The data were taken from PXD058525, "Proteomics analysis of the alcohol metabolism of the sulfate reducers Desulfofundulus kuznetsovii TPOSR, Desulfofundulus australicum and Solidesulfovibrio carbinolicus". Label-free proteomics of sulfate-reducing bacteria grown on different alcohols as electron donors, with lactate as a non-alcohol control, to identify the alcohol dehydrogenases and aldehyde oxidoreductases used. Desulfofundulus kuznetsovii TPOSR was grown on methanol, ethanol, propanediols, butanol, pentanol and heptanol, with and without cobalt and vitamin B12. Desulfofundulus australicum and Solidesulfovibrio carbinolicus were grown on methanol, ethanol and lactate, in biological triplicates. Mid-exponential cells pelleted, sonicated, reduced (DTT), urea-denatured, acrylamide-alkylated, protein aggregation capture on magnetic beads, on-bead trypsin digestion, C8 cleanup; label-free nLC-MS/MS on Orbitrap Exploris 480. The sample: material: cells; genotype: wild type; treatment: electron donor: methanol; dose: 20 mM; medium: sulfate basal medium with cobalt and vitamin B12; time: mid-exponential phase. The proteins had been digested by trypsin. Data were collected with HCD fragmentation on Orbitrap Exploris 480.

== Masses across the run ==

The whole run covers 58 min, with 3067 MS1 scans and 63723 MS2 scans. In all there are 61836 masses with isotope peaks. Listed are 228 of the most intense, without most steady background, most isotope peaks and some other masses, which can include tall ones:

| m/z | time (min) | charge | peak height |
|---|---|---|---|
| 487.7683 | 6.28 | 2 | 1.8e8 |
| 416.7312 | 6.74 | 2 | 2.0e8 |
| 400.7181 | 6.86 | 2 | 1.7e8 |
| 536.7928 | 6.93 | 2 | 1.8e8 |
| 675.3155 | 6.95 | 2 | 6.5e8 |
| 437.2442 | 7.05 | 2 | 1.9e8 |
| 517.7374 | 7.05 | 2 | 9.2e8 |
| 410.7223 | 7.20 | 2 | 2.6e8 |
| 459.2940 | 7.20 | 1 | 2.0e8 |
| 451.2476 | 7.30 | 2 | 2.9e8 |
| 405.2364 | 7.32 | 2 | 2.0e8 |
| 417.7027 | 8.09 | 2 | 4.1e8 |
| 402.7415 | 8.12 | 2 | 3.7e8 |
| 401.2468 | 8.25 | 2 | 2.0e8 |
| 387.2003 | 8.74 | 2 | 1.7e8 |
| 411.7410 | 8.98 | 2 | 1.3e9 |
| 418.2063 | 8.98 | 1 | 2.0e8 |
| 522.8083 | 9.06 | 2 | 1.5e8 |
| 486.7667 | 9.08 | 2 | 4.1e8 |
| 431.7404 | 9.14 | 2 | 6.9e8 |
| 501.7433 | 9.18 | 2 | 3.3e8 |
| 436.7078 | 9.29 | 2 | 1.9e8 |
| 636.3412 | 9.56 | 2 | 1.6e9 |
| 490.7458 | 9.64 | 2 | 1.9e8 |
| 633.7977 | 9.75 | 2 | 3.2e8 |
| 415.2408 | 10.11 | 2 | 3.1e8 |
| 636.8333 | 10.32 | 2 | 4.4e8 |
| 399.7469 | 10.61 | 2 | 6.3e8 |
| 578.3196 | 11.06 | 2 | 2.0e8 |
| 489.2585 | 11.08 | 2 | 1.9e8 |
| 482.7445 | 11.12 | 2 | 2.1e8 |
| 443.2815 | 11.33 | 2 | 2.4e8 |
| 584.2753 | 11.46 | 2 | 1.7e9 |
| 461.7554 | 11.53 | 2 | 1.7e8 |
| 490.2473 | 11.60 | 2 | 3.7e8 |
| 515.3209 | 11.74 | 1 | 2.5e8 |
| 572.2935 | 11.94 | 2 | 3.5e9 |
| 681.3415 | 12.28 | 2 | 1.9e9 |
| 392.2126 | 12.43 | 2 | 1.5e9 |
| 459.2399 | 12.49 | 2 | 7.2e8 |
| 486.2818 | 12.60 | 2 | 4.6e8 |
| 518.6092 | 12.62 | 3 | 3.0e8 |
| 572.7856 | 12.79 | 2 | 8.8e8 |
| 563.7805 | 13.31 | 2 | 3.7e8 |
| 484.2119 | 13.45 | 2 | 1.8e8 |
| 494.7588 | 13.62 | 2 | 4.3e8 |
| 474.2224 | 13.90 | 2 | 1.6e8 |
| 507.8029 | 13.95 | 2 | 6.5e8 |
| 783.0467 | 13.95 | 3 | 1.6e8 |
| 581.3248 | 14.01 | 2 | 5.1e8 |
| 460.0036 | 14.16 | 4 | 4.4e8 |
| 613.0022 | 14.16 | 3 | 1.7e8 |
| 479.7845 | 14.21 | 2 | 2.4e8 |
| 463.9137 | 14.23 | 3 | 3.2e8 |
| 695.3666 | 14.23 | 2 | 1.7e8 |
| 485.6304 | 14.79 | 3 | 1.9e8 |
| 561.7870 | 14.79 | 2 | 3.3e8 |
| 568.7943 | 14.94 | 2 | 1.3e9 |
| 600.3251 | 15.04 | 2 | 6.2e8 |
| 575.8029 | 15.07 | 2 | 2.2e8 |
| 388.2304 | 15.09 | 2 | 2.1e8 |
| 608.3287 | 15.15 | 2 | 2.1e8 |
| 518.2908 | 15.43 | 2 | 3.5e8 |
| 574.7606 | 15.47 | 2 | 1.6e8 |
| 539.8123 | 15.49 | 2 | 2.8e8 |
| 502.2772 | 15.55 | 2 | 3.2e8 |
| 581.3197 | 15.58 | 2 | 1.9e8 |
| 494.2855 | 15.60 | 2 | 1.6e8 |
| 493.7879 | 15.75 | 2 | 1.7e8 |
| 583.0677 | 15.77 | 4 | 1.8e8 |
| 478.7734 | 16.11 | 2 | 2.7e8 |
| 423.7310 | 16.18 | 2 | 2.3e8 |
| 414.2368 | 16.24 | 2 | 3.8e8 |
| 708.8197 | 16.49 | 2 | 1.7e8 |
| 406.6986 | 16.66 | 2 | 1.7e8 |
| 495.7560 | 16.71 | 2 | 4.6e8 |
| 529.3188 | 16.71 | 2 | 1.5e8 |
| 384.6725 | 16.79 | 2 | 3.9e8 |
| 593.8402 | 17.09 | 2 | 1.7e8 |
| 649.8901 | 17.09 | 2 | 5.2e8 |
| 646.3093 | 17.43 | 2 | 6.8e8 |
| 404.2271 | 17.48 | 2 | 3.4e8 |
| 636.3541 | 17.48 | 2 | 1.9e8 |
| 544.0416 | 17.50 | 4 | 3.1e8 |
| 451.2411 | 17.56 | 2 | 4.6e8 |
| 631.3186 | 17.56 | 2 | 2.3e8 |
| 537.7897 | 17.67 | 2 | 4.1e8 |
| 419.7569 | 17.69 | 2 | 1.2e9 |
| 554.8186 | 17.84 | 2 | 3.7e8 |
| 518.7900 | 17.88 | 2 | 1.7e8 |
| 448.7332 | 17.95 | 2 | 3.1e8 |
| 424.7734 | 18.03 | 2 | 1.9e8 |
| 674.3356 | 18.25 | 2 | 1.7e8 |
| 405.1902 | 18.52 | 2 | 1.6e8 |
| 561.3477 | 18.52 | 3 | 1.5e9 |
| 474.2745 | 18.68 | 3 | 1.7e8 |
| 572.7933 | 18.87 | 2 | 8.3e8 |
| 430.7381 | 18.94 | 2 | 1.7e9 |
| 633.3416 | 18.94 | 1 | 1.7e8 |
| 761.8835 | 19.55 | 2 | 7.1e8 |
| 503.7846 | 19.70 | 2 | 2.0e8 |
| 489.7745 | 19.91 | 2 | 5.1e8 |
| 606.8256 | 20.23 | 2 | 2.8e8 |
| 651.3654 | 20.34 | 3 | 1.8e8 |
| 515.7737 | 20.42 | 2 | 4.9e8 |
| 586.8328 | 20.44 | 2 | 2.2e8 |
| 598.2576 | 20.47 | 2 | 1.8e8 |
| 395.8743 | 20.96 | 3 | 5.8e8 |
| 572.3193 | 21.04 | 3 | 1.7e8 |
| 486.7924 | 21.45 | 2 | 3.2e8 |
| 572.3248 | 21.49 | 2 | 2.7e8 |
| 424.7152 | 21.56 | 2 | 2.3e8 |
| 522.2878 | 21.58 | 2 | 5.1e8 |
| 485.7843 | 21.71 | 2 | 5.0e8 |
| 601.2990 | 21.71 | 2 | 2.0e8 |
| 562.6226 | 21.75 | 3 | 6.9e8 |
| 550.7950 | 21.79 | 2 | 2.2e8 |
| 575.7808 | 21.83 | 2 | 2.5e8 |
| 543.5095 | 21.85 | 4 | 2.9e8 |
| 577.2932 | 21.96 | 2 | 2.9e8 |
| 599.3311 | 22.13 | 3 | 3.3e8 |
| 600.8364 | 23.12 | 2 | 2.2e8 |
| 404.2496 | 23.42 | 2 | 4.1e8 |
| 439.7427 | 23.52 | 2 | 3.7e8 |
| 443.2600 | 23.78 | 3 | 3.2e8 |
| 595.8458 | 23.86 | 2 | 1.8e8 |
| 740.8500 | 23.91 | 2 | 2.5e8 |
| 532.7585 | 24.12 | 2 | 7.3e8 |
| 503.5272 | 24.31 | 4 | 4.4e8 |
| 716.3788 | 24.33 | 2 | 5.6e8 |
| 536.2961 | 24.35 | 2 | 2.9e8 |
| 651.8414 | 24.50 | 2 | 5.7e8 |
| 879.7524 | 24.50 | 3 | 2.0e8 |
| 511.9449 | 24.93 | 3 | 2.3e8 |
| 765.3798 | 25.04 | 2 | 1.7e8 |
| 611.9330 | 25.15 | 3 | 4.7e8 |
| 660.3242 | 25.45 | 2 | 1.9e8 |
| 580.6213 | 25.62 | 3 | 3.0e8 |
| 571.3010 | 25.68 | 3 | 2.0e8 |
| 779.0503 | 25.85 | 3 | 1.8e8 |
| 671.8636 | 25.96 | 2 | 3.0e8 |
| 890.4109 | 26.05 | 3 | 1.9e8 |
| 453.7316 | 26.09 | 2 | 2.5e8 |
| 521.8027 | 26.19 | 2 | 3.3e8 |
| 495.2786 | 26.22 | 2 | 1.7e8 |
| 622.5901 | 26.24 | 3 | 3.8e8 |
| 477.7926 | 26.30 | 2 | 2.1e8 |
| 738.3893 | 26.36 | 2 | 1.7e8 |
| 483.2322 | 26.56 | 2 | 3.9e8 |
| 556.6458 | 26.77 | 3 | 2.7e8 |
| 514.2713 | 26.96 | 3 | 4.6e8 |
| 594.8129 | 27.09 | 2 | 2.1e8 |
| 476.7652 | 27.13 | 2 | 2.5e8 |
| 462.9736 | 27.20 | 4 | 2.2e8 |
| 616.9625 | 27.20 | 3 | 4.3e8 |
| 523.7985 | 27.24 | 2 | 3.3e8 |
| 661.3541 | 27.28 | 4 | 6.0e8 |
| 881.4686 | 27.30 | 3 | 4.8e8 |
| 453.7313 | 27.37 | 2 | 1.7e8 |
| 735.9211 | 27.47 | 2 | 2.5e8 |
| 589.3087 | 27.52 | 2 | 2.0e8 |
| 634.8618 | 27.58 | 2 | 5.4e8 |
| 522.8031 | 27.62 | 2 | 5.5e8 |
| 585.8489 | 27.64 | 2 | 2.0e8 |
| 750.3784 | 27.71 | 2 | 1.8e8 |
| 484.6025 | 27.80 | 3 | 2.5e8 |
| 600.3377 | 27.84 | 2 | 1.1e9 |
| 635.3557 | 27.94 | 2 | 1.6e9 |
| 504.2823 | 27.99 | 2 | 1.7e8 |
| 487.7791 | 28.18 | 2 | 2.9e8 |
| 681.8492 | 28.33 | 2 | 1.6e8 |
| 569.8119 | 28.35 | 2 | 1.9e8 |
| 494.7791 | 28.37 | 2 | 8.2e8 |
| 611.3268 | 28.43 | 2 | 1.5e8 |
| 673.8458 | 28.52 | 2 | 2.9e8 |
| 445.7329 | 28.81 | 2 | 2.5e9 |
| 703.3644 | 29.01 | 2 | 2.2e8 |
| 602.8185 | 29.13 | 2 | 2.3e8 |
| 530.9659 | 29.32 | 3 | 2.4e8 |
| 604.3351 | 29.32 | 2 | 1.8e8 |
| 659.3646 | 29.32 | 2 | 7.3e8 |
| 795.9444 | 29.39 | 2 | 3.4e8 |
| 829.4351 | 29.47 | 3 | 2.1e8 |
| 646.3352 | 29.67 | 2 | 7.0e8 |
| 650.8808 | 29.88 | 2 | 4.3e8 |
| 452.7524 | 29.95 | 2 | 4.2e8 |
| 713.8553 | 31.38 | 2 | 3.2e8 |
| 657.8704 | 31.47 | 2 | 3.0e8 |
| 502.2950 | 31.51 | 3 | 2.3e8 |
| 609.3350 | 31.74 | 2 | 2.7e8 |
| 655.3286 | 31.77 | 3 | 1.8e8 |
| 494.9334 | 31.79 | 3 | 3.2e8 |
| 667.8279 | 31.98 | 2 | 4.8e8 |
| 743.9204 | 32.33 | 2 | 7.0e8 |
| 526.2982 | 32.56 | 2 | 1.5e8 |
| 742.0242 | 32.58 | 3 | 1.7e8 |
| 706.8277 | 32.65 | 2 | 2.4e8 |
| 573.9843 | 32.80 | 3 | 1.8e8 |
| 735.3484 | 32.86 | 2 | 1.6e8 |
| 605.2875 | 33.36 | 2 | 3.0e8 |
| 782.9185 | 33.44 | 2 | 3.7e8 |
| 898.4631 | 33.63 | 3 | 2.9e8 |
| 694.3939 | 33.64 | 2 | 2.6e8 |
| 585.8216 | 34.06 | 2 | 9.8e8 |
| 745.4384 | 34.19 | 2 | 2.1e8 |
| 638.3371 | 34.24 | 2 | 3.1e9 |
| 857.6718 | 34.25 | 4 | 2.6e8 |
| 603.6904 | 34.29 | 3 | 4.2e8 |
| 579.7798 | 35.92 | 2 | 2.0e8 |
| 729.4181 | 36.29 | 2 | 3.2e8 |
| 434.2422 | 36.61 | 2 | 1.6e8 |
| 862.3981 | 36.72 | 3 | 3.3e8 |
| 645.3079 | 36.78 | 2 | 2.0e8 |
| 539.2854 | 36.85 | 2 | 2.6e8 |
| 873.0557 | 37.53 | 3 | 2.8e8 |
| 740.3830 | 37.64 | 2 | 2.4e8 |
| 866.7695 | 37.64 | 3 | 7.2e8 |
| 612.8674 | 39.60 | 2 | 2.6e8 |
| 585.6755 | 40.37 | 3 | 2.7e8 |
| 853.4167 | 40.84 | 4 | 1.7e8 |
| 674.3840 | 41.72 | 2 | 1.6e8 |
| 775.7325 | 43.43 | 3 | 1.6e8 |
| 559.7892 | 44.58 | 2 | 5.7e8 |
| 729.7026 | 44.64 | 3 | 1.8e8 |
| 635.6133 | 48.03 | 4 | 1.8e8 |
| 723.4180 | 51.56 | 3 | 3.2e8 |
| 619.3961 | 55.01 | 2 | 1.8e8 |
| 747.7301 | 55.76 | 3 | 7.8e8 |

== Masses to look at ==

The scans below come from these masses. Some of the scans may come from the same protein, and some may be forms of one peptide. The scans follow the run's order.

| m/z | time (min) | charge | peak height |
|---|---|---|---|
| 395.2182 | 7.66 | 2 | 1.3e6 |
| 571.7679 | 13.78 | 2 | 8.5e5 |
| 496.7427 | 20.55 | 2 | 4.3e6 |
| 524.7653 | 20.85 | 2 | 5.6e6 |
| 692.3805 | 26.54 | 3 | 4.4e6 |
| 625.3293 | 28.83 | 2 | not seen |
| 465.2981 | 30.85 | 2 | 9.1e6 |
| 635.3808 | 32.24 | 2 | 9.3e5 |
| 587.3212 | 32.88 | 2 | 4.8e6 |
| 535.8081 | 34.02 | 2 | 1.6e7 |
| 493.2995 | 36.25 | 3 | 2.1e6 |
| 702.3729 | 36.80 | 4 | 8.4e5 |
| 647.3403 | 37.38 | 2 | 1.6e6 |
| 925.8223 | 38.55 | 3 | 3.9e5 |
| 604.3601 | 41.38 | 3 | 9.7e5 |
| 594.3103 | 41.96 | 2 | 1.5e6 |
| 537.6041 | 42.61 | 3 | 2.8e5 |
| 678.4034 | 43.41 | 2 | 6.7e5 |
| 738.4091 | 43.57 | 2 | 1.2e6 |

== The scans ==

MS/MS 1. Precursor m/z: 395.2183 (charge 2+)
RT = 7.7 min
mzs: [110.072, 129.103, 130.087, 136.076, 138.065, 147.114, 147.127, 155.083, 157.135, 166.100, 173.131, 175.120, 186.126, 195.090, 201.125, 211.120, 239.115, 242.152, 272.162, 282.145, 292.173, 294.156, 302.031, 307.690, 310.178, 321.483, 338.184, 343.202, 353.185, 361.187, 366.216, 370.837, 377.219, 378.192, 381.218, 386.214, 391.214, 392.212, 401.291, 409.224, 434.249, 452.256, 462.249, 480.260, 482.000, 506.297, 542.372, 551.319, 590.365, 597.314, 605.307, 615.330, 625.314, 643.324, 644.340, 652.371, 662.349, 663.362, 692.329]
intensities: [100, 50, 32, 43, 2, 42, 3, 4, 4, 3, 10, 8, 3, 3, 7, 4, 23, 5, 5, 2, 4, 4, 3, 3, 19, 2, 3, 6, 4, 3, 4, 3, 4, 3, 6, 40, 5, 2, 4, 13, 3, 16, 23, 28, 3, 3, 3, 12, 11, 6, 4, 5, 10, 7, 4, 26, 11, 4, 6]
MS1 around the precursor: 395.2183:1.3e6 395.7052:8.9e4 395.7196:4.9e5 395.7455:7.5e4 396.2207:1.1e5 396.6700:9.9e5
Candidate sequences: {"HTVAAYK": 0.99}
From: Peptidase U32 (C3Y92_04625, A0A4P6HID1, Solidesulfovibrio carbinolicus)
Peak identities: [(110.072, "Imm-H"), (129.103, "y1-H2O"), (130.087, "y1-NH3"), (136.076, "Imm-Y"), (147.114, "y1"), (173.131, "TV-CO internal"), (201.125, "TV internal"), (211.120, "a2"), (239.115, "b2"), (242.152, "VAA internal"), (272.162, "TVA internal"), (310.178, "y2"), (338.184, "b3"), (343.202, "TVAA internal"), (381.218, "y3"), (386.214, "parent-H2O++"), (391.214, "b4-H2O"), (409.224, "b4"), (452.256, "y4"), (462.249, "b5-H2O"), (480.260, "b5"), (551.319, "y5"), (615.330, "a6"), (625.314, "b6-H2O"), (643.324, "b6"), (652.371, "y6")]

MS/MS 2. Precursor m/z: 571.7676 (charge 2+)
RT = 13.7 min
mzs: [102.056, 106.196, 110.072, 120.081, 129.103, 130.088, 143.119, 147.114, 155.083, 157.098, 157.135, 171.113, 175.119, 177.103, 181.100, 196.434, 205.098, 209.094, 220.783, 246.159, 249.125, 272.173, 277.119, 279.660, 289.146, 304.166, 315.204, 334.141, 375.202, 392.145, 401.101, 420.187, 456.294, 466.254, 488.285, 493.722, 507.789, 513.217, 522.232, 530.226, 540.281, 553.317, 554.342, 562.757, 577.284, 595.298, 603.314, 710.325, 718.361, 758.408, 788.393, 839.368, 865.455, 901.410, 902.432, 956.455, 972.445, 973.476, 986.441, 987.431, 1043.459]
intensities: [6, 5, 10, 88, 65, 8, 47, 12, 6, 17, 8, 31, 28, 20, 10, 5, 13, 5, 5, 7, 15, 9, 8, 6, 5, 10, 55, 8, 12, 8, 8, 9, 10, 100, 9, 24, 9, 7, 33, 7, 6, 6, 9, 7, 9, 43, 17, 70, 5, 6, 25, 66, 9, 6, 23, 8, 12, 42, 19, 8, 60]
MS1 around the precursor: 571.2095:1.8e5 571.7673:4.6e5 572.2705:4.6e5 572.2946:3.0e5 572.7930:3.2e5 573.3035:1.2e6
Candidate sequences: {"VGFEDEPGHR": 0.99}
From: Peptidase U32 (C3Y92_04625, A0A4P6HID1, Solidesulfovibrio carbinolicus)
Peak identities: [(102.056, "Imm-E"), (110.072, "Imm-H"), (120.081, "Imm-F"), (129.103, "a2"), (155.083, "PG internal"), (157.098, "b2"), (175.119, "y1"), (177.103, "GF-CO internal"), (205.098, "GF internal"), (249.125, "FE-CO internal"), (277.119, "FE internal"), (289.146, "y5-H2O++"), (304.166, "b3"), (334.141, "GFE internal"), (392.145, "FED internal"), (420.187, "y7++"), (466.254, "y4"), (493.722, "y8++"), (522.232, "y9++"), (530.226, "b5-H2O"), (562.757, "parent-H2O++"), (577.284, "y5-H2O"), (595.298, "y5"), (710.325, "y6"), (839.368, "y7"), (986.441, "y8"), (1043.459, "y9")]
Probably mixed in: AVANGQDIEAR, 2+, precursor 572.29. Ions: b2 171.113, y2 246.159, y3 375.202, y4 488.285, y5 603.314, y7 788.393, y8 902.432, y9 973.476

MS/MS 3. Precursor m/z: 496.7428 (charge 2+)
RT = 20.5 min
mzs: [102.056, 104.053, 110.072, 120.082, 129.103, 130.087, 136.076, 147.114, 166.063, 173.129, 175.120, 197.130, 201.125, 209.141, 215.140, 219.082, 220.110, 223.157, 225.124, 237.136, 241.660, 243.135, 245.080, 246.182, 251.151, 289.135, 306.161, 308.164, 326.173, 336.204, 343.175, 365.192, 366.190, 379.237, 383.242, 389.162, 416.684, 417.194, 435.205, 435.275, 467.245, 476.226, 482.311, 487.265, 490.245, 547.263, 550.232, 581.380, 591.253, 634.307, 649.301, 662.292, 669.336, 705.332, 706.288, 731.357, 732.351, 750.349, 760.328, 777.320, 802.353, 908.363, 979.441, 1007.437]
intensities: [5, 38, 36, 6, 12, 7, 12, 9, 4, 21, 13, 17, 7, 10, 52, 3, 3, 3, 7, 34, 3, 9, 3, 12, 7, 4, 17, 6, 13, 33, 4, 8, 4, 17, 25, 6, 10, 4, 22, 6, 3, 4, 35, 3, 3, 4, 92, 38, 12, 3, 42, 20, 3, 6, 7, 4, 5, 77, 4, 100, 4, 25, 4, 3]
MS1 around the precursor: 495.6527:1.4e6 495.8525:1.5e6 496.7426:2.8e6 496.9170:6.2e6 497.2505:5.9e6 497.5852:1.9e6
Candidate sequences: {"ELTVDEMR": 0.99}
From: Peptidase U32 (C3Y92_04625, A0A4P6HID1, Solidesulfovibrio carbinolicus)
Peak identities: [(102.056, "a1"), (104.053, "Imm-M"), (175.120, "y1"), (215.140, "a2"), (225.124, "b2-H2O"), (243.135, "b2"), (289.135, "y2-NH3"), (306.161, "y2"), (326.173, "b3-H2O"), (417.194, "y3-H2O"), (435.205, "y3"), (550.232, "y4"), (649.301, "y5"), (750.349, "y6")]

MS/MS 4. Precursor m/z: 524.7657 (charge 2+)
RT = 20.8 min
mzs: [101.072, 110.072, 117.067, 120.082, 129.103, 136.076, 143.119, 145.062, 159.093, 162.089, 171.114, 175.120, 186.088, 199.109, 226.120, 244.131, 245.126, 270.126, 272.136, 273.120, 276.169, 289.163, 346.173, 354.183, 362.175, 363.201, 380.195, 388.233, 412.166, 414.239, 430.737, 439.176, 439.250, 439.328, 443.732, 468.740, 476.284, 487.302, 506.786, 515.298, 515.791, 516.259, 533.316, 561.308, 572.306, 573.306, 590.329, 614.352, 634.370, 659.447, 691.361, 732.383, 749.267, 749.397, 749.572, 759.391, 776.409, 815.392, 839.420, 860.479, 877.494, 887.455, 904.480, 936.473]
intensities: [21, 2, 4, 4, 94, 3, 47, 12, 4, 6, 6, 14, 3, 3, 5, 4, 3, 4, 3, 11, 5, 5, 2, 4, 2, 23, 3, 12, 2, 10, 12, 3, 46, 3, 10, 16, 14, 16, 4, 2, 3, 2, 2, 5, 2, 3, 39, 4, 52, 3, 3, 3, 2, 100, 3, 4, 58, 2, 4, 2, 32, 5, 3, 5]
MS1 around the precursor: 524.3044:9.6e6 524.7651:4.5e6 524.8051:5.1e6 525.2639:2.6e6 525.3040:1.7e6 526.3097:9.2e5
Candidate sequences: {"SGQWNLSTR": 0.99}
From: Peptidase U32 (C3Y92_04625, A0A4P6HID1, Solidesulfovibrio carbinolicus)
Peak identities: [(101.072, "Imm-Q"), (117.067, "a2"), (145.062, "b2"), (159.093, "Imm-W"), (175.120, "y1"), (245.126, "a3"), (273.120, "b3"), (276.169, "y2"), (346.173, "y3-NH3"), (363.201, "y3"), (380.195, "y6-NH3++"), (443.732, "y7-H2O++"), (476.284, "y4"), (573.306, "y5-NH3"), (590.329, "y5"), (759.391, "y6-NH3"), (776.409, "y6")]
Probably mixed in: GIKDFVVNR, 2+, precursor 524.31. Ions: b2 171.114, y2 289.163, y3 388.233, b4 414.239, y4 487.302, b5 561.308, y5 634.370, y6 749.397, y7 877.494

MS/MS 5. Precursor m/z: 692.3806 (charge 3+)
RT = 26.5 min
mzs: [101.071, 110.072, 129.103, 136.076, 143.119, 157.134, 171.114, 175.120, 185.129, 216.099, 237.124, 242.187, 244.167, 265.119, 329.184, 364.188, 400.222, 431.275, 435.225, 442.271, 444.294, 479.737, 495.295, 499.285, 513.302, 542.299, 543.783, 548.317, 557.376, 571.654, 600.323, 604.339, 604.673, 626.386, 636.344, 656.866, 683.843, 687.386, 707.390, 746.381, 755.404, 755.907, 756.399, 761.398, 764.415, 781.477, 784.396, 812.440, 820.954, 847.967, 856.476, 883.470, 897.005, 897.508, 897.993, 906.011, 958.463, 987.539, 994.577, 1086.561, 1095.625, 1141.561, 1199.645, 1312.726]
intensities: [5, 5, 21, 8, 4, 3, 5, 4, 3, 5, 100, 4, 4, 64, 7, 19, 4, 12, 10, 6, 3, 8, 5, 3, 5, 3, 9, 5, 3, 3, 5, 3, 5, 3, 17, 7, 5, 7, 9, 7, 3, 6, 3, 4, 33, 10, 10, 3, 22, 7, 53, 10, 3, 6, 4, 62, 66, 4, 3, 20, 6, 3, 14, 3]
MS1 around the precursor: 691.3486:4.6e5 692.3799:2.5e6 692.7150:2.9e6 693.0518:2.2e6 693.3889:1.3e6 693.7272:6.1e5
Candidate sequences: {"TYVAINTLLKPDEADKAGR": 0.99}
From: Peptidase U32 (C3Y92_04625, A0A4P6HID1, Solidesulfovibrio carbinolicus)
Peak identities: [(136.076, "Imm-Y"), (143.119, "VA-CO internal"), (157.134, "AI-CO internal"), (171.114, "VA internal"), (175.120, "y1"), (185.129, "AI internal"), (216.099, "NT internal"), (237.124, "a2"), (242.187, "LK internal"), (265.119, "b2"), (329.184, "INT internal"), (364.188, "b3"), (400.222, "AINT internal"), (431.275, "y4"), (435.225, "b4"), (442.271, "INTL internal"), (479.737, "y9++"), (543.783, "y10++"), (600.323, "y11++"), (604.339, "y17+++"), (604.673, "y17+++ isotope"), (656.866, "y12++"), (707.390, "y13++"), (746.381, "y7"), (755.404, "y14-H2O++"), (755.907, "y14-NH3++"), (764.415, "y14++"), (812.440, "y15-NH3++"), (820.954, "y15++"), (847.967, "y16-NH3++"), (856.476, "y16++"), (897.005, "y17-H2O++"), (897.508, "y17-H2O++ isotope"), (906.011, "y17++"), (958.463, "y9"), (987.539, "y18++"), (1086.561, "y10"), (1199.645, "y11"), (1312.726, "y12")]

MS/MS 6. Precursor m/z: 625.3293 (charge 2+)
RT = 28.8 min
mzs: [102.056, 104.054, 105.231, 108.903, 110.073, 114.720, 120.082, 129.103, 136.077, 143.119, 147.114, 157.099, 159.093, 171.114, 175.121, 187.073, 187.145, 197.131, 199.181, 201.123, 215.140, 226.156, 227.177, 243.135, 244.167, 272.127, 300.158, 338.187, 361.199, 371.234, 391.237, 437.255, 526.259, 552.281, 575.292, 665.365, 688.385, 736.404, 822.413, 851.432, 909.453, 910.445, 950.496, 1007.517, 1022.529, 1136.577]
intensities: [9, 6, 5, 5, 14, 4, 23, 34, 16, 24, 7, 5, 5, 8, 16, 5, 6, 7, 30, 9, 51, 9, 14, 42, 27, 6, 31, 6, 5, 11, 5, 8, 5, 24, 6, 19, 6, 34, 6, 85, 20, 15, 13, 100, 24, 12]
Candidate sequences: {"LEGVDAIDVYR": 0.99}
From: Glycosyl transferase family 1 (C3Y92_20020, A0A4P6HVM2, Solidesulfovibrio carbinolicus)
Peak identities: [(102.056, "Imm-E"), (129.103, "GV-CO internal"), (136.077, "Imm-Y"), (157.099, "GV internal"), (175.121, "y1"), (187.073, "EG internal"), (215.140, "a2"), (243.135, "b2"), (272.127, "GVD internal"), (300.158, "b3"), (338.187, "y2"), (437.255, "y3"), (552.281, "y4"), (665.365, "y5"), (736.404, "y6"), (851.432, "y7"), (950.496, "y8"), (1007.517, "y9"), (1136.577, "y10")]

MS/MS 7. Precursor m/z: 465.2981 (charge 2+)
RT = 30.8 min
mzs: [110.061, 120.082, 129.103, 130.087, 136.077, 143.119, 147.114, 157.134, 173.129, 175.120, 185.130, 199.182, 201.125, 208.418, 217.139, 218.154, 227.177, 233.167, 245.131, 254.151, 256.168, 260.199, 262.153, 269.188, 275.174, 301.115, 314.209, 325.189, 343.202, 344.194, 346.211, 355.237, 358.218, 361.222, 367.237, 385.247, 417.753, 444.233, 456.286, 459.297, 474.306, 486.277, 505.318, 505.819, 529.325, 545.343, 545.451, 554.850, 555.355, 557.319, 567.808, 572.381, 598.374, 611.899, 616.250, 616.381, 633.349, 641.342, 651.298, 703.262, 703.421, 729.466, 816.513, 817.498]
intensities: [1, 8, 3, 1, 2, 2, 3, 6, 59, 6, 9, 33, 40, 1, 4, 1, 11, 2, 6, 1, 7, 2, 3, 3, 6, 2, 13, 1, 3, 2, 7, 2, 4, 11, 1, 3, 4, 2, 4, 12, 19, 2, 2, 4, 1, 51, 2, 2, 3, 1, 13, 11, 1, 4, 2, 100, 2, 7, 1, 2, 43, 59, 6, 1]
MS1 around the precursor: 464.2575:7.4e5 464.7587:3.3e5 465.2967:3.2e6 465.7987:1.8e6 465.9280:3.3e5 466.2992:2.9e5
Candidate sequences: {"SLIAAIVSR": 0.99}
From: Peptidase U32 (C3Y92_04625, A0A4P6HID1, Solidesulfovibrio carbinolicus)
Peak identities: [(157.134, "IA-CO internal"), (173.129, "a2"), (175.120, "y1"), (185.130, "IA internal"), (199.182, "LI-CO internal"), (201.125, "b2"), (227.177, "LI internal"), (256.168, "IAA internal"), (262.153, "y2"), (314.209, "b3"), (344.194, "y3-NH3"), (355.237, "AAIV internal"), (361.222, "y3"), (367.237, "b4-H2O"), (385.247, "b4"), (456.286, "b5"), (474.306, "y4"), (545.343, "y5"), (598.374, "y6-H2O"), (616.381, "y6"), (729.466, "y7")]

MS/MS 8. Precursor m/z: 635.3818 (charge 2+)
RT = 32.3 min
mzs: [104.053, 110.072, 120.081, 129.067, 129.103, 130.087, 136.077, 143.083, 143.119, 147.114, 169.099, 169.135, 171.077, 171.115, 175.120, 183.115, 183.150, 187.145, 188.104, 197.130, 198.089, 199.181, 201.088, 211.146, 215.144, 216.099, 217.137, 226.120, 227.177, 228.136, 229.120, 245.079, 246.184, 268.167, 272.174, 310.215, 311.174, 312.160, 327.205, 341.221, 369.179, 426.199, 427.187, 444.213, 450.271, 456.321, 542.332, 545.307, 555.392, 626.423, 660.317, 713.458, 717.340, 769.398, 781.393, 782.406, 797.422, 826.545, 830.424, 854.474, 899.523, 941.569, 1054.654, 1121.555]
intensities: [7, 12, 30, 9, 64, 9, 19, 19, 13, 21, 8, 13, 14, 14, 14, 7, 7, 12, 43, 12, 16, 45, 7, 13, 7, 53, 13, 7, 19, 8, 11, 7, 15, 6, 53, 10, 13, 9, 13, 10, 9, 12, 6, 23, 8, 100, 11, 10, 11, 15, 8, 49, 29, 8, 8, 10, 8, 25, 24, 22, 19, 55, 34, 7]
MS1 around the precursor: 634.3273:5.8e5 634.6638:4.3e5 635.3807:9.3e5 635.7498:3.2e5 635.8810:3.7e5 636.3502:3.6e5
Candidate sequences: {"NTLDLSAVPLVK": 0.99}
From: 3-deoxy-7-phosphoheptulonate synthase (aroF, A0A6N7IQC8, Desulfofundulus thermobenzoicus)
Peak identities: [(129.103, "y1-H2O"), (130.087, "y1-NH3"), (143.119, "AV-CO internal"), (147.114, "y1"), (169.135, "VP-CO internal"), (171.115, "AV internal"), (183.150, "PL-CO internal"), (188.104, "a2"), (197.130, "VP internal"), (198.089, "b2-H2O"), (211.146, "PL internal"), (216.099, "b2"), (229.120, "LD internal"), (246.184, "y2"), (268.167, "AVP internal"), (310.215, "VPL internal"), (311.174, "b3-H2O"), (312.160, "b3-NH3"), (426.199, "b4-H2O"), (427.187, "b4-NH3"), (444.213, "b4"), (456.321, "y4"), (555.392, "y5"), (626.423, "y6"), (713.458, "y7"), (797.422, "b8-NH3"), (826.545, "y8"), (941.569, "y9"), (1054.654, "y10")]

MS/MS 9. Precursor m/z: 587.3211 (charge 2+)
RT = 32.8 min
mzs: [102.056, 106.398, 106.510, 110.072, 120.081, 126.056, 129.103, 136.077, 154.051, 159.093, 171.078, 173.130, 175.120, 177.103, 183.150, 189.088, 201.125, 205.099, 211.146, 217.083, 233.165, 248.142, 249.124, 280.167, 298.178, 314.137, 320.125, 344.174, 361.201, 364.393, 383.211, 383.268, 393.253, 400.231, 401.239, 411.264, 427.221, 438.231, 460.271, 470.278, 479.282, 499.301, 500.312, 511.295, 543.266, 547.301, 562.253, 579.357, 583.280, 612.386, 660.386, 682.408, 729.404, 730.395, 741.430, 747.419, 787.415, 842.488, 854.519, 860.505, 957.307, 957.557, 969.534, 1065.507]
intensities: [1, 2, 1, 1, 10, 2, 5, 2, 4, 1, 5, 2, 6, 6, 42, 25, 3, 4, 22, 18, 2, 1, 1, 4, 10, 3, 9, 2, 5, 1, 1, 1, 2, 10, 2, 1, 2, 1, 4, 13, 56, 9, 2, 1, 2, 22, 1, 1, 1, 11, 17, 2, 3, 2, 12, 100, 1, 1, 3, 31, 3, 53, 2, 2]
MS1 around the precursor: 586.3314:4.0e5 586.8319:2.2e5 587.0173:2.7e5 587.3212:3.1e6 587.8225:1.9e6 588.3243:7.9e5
Candidate sequences: {"SEPLSLSVWR": 0.99}
From: Peptidase U32 (C3Y92_04625, A0A4P6HID1, Solidesulfovibrio carbinolicus)
Peak identities: [(102.056, "Imm-E"), (159.093, "Imm-W"), (173.130, "LS-CO internal"), (175.120, "y1"), (183.150, "PL-CO internal"), (189.088, "a2"), (201.125, "LS internal"), (211.146, "PL internal"), (217.083, "b2"), (280.167, "PLS-H2O internal"), (298.178, "PLS internal"), (314.137, "b3"), (344.174, "y2-NH3"), (361.201, "y2"), (401.239, "LSLS internal"), (411.264, "PLSL internal"), (427.221, "b4"), (460.271, "y3"), (470.278, "y8-H2O++"), (479.282, "y8++"), (547.301, "y4"), (660.386, "y5"), (729.404, "y6-H2O"), (730.395, "y6-NH3"), (747.419, "y6"), (842.488, "y7-H2O"), (860.505, "y7"), (957.557, "y8")]

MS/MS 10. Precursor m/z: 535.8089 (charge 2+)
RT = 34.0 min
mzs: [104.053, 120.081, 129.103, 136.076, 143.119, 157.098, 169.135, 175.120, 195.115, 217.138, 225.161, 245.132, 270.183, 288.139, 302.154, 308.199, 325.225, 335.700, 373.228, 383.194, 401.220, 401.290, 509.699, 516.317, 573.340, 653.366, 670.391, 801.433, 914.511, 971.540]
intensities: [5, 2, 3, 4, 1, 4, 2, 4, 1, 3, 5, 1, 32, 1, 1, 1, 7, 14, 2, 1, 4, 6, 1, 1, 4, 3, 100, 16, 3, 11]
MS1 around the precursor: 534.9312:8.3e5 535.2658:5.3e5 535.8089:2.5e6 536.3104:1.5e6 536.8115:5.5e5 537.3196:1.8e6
Candidate sequences: {"VGLMPGDLLR": 0.99}
From: Peptidase U32 (C3Y92_04625, A0A4P6HID1, Solidesulfovibrio carbinolicus)
Peak identities: [(104.053, "Imm-M"), (129.103, "a2"), (157.098, "b2"), (175.120, "y1"), (217.138, "LM-CO internal"), (245.132, "LM internal"), (270.183, "b3"), (302.154, "GLM internal"), (335.700, "y6++"), (373.228, "a4"), (383.194, "PGDL internal"), (401.220, "b4"), (401.290, "y3"), (516.317, "y4"), (573.340, "y5"), (653.366, "y6-NH3"), (670.391, "y6"), (801.433, "y7"), (914.511, "y8"), (971.540, "y9")]

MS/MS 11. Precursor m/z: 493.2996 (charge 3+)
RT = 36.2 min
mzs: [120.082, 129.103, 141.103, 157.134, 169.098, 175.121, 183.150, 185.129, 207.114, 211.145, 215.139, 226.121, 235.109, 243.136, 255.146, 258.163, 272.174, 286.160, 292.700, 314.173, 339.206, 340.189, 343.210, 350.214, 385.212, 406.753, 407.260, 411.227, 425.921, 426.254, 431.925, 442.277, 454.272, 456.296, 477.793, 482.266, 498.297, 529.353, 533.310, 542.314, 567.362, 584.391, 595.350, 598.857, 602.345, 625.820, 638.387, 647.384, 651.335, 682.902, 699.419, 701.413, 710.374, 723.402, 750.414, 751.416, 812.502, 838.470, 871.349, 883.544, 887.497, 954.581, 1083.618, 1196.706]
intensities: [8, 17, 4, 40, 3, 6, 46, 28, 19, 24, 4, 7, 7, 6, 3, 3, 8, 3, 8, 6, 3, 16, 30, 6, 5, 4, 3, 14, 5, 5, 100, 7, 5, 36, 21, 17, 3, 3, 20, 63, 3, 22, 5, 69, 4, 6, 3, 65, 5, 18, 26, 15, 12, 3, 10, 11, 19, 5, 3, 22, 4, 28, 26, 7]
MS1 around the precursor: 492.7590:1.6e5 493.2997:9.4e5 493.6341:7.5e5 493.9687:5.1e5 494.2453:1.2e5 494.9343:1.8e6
Candidate sequences: {"IAPLEAALDKIAPR": 0.99}
From: Peptidase U32 (C3Y92_04625, A0A4P6HID1, Solidesulfovibrio carbinolicus)
Peak identities: [(141.103, "AP-CO internal"), (157.134, "a2"), (169.098, "AP internal"), (175.121, "y1"), (183.150, "PL-CO internal"), (185.129, "b2"), (211.145, "PL internal"), (215.139, "LE-CO internal"), (243.136, "LE internal"), (255.146, "y2-NH3"), (272.174, "y2"), (292.700, "y5++"), (314.173, "LEA internal"), (340.189, "PLE internal"), (343.210, "y3"), (350.214, "y6++"), (385.212, "LEAA internal"), (406.753, "y7++"), (411.227, "APLE internal"), (431.925, "y12+++"), (442.277, "y8++"), (456.296, "y4"), (477.793, "y9++"), (482.266, "PLEAA internal"), (533.310, "y10-H2O++"), (542.314, "y10++"), (567.362, "y5-NH3"), (584.391, "y5"), (595.350, "b6"), (598.857, "y11++"), (647.384, "y12++"), (682.902, "y13++"), (699.419, "y6"), (812.502, "y7"), (883.544, "y8"), (954.581, "y9"), (1083.618, "y10"), (1196.706, "y11")]

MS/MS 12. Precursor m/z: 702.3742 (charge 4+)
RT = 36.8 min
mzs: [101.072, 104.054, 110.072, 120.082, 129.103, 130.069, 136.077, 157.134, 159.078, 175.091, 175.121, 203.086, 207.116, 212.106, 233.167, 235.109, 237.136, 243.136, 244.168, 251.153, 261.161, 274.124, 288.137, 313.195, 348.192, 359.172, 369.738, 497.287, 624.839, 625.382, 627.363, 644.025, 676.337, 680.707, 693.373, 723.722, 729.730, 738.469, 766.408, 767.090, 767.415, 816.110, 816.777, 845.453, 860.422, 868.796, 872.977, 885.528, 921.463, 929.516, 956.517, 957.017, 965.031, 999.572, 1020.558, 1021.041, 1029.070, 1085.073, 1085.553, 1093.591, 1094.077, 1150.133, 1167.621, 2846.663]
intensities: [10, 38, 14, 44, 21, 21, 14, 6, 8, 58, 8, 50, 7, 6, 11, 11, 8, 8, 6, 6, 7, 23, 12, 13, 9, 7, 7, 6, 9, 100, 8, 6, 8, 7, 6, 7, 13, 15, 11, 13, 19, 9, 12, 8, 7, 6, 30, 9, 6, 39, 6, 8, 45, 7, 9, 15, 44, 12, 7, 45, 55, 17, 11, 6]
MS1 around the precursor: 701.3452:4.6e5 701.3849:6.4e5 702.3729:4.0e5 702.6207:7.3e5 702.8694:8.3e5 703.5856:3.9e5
Candidate sequences: {"MAASFLEQALGRPGTNYNFLPQRPK": 0.99}
From: Peptidase U32 (C3Y92_04625, A0A4P6HID1, Solidesulfovibrio carbinolicus)
Peak identities: [(101.072, "Imm-Q"), (104.054, "Imm-M"), (120.082, "Imm-F"), (129.103, "y1-H2O"), (136.077, "Imm-Y"), (159.078, "AS internal"), (175.091, "a2"), (203.086, "b2"), (207.116, "SF-CO internal"), (233.167, "FL-CO internal"), (235.109, "SF internal"), (243.136, "LE internal"), (244.168, "y2"), (261.161, "FL internal"), (274.124, "b3"), (313.195, "y5++"), (348.192, "SFL internal"), (369.738, "y6++"), (625.382, "y5"), (738.469, "y6"), (766.408, "y13++"), (767.090, "y20+++"), (816.110, "y21+++"), (868.796, "y23+++"), (872.977, "y15++"), (885.528, "y7"), (929.516, "y16++"), (956.517, "y17-NH3++"), (957.017, "y17-NH3++ isotope"), (965.031, "y17++"), (999.572, "y8"), (1020.558, "y18-NH3++"), (1029.070, "y18++"), (1085.073, "y19-NH3++"), (1093.591, "y19++"), (1150.133, "y20++")]

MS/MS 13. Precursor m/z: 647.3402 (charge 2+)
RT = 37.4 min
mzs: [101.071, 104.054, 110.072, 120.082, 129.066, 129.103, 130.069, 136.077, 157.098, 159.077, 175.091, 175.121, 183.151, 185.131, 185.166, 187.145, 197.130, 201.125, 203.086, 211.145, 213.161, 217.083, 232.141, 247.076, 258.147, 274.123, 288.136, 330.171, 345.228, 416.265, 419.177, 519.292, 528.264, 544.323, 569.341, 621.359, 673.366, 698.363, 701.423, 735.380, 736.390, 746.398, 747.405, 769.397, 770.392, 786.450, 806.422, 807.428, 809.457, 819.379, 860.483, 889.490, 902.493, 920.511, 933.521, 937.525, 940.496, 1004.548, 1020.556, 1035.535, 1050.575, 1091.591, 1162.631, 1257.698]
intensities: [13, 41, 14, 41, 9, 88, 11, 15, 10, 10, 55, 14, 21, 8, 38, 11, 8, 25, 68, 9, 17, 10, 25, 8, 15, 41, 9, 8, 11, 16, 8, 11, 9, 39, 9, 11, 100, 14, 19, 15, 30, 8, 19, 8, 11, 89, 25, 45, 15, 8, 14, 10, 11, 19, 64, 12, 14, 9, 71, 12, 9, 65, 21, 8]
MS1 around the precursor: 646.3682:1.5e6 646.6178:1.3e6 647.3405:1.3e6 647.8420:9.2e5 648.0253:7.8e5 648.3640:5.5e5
Candidate sequences: {"MAASFLEQALGR": 0.99}
From: Peptidase U32 (C3Y92_04625, A0A4P6HID1, Solidesulfovibrio carbinolicus)
Peak identities: [(101.071, "Imm-Q"), (104.054, "Imm-M"), (120.082, "Imm-F"), (159.077, "AS internal"), (175.091, "a2"), (175.121, "y1"), (185.131, "AL internal"), (203.086, "b2"), (232.141, "y2"), (274.123, "b3"), (345.228, "y3"), (416.265, "y4"), (544.323, "y5"), (673.366, "y6"), (786.450, "y7"), (933.521, "y8"), (1020.556, "y9"), (1091.591, "y10"), (1162.631, "y11")]

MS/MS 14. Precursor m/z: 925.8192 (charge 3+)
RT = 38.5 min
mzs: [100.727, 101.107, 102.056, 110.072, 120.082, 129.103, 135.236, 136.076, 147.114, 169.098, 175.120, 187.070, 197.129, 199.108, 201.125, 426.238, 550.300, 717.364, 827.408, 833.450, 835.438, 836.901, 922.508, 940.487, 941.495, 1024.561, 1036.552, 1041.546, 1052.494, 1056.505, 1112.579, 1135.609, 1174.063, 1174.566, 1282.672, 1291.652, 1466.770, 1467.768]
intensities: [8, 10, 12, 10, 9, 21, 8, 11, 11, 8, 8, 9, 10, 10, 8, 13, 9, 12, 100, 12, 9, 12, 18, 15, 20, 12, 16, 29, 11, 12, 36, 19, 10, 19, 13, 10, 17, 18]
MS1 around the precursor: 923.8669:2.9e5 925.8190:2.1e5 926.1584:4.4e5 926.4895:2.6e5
Candidate sequences: {"GELHLSTLANVSSPSGLATLPAYSFSR": 0.99}
From: Peptidase U32 (C3Y92_04625, A0A4P6HID1, Solidesulfovibrio carbinolicus)
Peak identities: [(102.056, "Imm-E"), (110.072, "Imm-H"), (120.082, "Imm-F"), (136.076, "Imm-Y"), (169.098, "PA internal"), (175.120, "y1"), (187.070, "b2"), (201.125, "LS internal"), (426.238, "b8++"), (550.300, "b5"), (827.408, "y7"), (833.450, "b8-H2O"), (922.508, "b9"), (940.487, "y8"), (1036.552, "b10"), (1041.546, "y9"), (1112.579, "y10"), (1135.609, "b11"), (1282.672, "y12"), (1291.652, "b13-H2O"), (1466.770, "y14"), (1467.768, "y14 isotope")]

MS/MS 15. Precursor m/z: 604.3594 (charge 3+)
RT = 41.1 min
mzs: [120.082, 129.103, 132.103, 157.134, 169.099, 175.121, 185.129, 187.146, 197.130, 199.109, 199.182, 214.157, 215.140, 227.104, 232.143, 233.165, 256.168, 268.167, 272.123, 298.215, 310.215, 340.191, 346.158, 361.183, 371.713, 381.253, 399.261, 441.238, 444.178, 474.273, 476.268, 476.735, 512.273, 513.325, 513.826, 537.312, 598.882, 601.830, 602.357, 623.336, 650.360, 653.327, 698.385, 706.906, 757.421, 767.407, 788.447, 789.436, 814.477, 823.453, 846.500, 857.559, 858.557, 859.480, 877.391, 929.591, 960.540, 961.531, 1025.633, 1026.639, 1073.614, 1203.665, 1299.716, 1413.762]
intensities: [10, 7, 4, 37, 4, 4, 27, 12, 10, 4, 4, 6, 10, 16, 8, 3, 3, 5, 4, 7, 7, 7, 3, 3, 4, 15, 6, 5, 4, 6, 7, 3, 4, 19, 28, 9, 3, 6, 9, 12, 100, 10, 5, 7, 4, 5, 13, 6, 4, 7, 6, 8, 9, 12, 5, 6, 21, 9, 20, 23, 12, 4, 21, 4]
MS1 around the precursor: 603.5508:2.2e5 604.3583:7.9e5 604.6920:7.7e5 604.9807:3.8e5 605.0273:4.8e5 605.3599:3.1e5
Candidate sequences: {"ALLTIPEITAWKIEGR": 0.99}
From: Peptidase U32 (C3Y92_04625, A0A4P6HID1, Solidesulfovibrio carbinolicus)
Peak identities: [(157.134, "a2"), (175.121, "y1"), (185.129, "b2"), (187.146, "LT-CO internal"), (197.130, "LT-H2O internal"), (199.109, "PE-CO internal"), (215.140, "LT internal"), (227.104, "PE internal"), (232.143, "y2"), (298.215, "b3"), (340.191, "IPE internal"), (361.183, "y3"), (381.253, "b4-H2O"), (399.261, "b4"), (441.238, "TIPE internal"), (474.273, "y4"), (512.273, "PEITA internal"), (537.312, "y9++"), (601.830, "y10++"), (602.357, "y5"), (650.360, "y11++"), (698.385, "y12-NH3++"), (706.906, "y12++"), (757.421, "y13++"), (788.447, "y6"), (859.480, "y7"), (960.540, "y8"), (1073.614, "y9"), (1299.716, "y11")]

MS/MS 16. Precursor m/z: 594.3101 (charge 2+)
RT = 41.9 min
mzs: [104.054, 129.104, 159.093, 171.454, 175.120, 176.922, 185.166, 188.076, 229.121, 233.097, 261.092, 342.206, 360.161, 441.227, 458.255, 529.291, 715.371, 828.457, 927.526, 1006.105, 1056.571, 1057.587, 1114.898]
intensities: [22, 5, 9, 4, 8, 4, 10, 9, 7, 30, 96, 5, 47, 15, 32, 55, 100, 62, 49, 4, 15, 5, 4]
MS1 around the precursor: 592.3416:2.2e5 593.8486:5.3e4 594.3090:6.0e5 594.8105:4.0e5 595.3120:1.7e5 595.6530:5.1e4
Candidate sequences: {"MEVLWAPWR": 0.99}
From: HIT family hydrolase (C3Y92_10215, A0A4P6HNG2, Solidesulfovibrio carbinolicus)
Peak identities: [(104.054, "Imm-M"), (159.093, "Imm-W"), (175.120, "y1"), (229.121, "EV internal"), (233.097, "a2"), (261.092, "b2"), (342.206, "EVL internal"), (360.161, "b3"), (441.227, "y3-NH3"), (458.255, "y3"), (529.291, "y4"), (715.371, "y5"), (828.457, "y6"), (927.526, "y7"), (1056.571, "y8")]

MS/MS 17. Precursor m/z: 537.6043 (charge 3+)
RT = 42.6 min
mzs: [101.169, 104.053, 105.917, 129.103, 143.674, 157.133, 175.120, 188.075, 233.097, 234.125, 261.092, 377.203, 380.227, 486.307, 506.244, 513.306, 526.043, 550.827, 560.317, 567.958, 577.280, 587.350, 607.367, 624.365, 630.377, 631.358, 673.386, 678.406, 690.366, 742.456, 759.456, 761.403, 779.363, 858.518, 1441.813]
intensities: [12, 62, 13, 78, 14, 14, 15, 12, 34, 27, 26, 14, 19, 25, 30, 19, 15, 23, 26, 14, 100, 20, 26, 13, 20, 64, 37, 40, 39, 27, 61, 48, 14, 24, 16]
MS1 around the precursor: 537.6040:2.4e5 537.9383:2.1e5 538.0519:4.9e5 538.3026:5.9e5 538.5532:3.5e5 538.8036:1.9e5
Candidate sequences: {"NFSTSELAALAEMAR": 0.99}
From: Peptidase U32 (C3Y92_04625, A0A4P6HID1, Solidesulfovibrio carbinolicus)
Peak identities: [(104.053, "Imm-M"), (175.120, "y1"), (234.125, "a2"), (377.203, "y3"), (506.244, "y4"), (577.280, "y5"), (690.366, "y6"), (761.403, "y7"), (779.363, "b7")]
Probably mixed in: MEEYLKAALEIVKAQASVR, 4+, precursor 538.05. Ions: b2 261.092, y5 560.317, y6 631.358, y7 759.456, y8 858.518

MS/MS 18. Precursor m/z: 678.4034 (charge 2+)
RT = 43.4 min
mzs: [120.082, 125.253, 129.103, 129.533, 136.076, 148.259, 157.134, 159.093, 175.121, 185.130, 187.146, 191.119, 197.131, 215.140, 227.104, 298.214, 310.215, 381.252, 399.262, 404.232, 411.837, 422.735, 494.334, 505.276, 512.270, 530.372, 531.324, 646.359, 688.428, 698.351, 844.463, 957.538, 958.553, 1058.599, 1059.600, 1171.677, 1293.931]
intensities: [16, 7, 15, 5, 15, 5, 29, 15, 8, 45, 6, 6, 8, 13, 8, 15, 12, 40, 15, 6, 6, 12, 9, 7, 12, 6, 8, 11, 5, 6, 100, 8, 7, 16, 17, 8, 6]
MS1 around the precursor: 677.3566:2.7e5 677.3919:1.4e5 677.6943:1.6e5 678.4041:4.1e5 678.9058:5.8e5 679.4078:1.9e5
Compared with scan 15, this peptide measures about 455.26 Da lighter. The peaks in common include scan 15's b2, b3 and b4. Moved by the same mass, divided by the ion's charge: that scan's y8 to 505.276 (y4 here), y11 to 844.463 (y7 here), y11++ to 422.735 (y7++ here).
Candidate sequences: {"ALLTIPEITAWK": 0.99}
From: Peptidase U32 (C3Y92_04625, A0A4P6HID1, Solidesulfovibrio carbinolicus)
Peak identities: [(129.103, "y1-H2O"), (157.134, "a2"), (159.093, "Imm-W"), (185.130, "b2"), (187.146, "LT-CO internal"), (197.131, "LT-H2O internal"), (215.140, "LT internal"), (227.104, "PE internal"), (298.214, "b3"), (381.252, "b4-H2O"), (399.262, "b4"), (404.232, "y3"), (422.735, "y7++"), (494.334, "b5-H2O"), (505.276, "y4"), (698.351, "PEITAW internal"), (844.463, "y7"), (957.538, "y8"), (1058.599, "y9"), (1059.600, "y9 isotope"), (1171.677, "y10")]

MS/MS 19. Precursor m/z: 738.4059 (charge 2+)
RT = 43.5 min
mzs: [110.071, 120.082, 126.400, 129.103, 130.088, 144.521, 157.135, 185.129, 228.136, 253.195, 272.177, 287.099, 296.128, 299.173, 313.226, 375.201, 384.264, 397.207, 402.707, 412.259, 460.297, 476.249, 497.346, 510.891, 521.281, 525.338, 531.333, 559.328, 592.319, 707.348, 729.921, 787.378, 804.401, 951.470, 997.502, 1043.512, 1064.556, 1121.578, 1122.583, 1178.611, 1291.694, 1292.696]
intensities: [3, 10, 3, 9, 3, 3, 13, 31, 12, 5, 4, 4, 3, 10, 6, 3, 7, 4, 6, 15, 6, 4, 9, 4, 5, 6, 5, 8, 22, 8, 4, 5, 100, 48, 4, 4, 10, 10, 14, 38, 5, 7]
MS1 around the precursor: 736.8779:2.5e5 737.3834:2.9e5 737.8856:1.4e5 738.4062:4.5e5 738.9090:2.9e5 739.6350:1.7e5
Candidate sequences: {"LALGGLFPDAFQAR": 0.99}
From: Glycosyl transferase family 1 (C3Y92_20020, A0A4P6HVM2, Solidesulfovibrio carbinolicus)
Peak identities: [(120.082, "Imm-F"), (157.135, "a2"), (185.129, "b2"), (228.136, "LGG internal"), (299.173, "ALGG internal"), (375.201, "GGLF internal"), (384.264, "a5"), (402.707, "y7++"), (412.259, "b5"), (497.346, "a6"), (521.281, "y4"), (525.338, "b6"), (592.319, "y5"), (707.348, "y6"), (787.378, "y7-NH3"), (804.401, "y7"), (951.470, "y8"), (1064.556, "y9"), (1121.578, "y10"), (1178.611, "y11"), (1291.694, "y12"), (1292.696, "y12 isotope")]

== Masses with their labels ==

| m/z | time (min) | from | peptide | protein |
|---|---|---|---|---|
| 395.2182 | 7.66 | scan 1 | HTVAAYK | Peptidase U32 (A0A4P6HID1) |
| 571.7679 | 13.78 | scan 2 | VGFEDEPGHR | Peptidase U32 (A0A4P6HID1) |
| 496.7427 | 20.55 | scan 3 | ELTVDEMR | Peptidase U32 (A0A4P6HID1) |
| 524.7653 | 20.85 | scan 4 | SGQWNLSTR | Peptidase U32 (A0A4P6HID1) |
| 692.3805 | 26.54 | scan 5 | TYVAINTLLKPDEADKAGR | Peptidase U32 (A0A4P6HID1) |
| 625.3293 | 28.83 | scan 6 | LEGVDAIDVYR | Glycosyl transferase family 1 (A0A4P6HVM2) |
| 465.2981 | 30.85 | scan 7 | SLIAAIVSR | Peptidase U32 (A0A4P6HID1) |
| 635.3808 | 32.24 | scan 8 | NTLDLSAVPLVK | aroF |
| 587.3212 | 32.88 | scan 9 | SEPLSLSVWR | Peptidase U32 (A0A4P6HID1) |
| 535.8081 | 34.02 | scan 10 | VGLMPGDLLR | Peptidase U32 (A0A4P6HID1) |
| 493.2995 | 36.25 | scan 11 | IAPLEAALDKIAPR | Peptidase U32 (A0A4P6HID1) |
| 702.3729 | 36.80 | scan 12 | MAASFLEQALGRPGTNYNFLPQRPK | Peptidase U32 (A0A4P6HID1) |
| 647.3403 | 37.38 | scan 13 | MAASFLEQALGR | Peptidase U32 (A0A4P6HID1) |
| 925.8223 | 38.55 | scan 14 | GELHLSTLANVSSPSGLATLPAYSFSR | Peptidase U32 (A0A4P6HID1) |
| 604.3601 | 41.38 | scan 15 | ALLTIPEITAWKIEGR | Peptidase U32 (A0A4P6HID1) |
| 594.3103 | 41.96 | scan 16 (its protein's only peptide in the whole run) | MEVLWAPWR | HIT family hydrolase (A0A4P6HNG2) (rests on one peptide) |
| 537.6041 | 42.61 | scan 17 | NFSTSELAALAEMAR | Peptidase U32 (A0A4P6HID1) |
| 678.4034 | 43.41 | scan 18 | ALLTIPEITAWK | Peptidase U32 (A0A4P6HID1) |
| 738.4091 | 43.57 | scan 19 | LALGGLFPDAFQAR | Glycosyl transferase family 1 (A0A4P6HVM2) |

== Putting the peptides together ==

- Scans 1, 2, 3, 4, 5, 7, 9, 10, 11, 12, 13, 14, 15, 17 and 18: 15 peptides of Peptidase U32 (C3Y92_04625, A0A4P6HID1, Solidesulfovibrio carbinolicus). These scans cover residues 45-59, 65-83, 115-141, 147-154, 229-244, 253-259, 273-297, 321-349, 394-407, 427-436 and 485-493 of its 660 residues.
- Scans 6 and 19: 2 peptides of Glycosyl transferase family 1 (C3Y92_20020, A0A4P6HVM2, Solidesulfovibrio carbinolicus). These scans cover residues 28-38 and 202-215 of its 349 residues.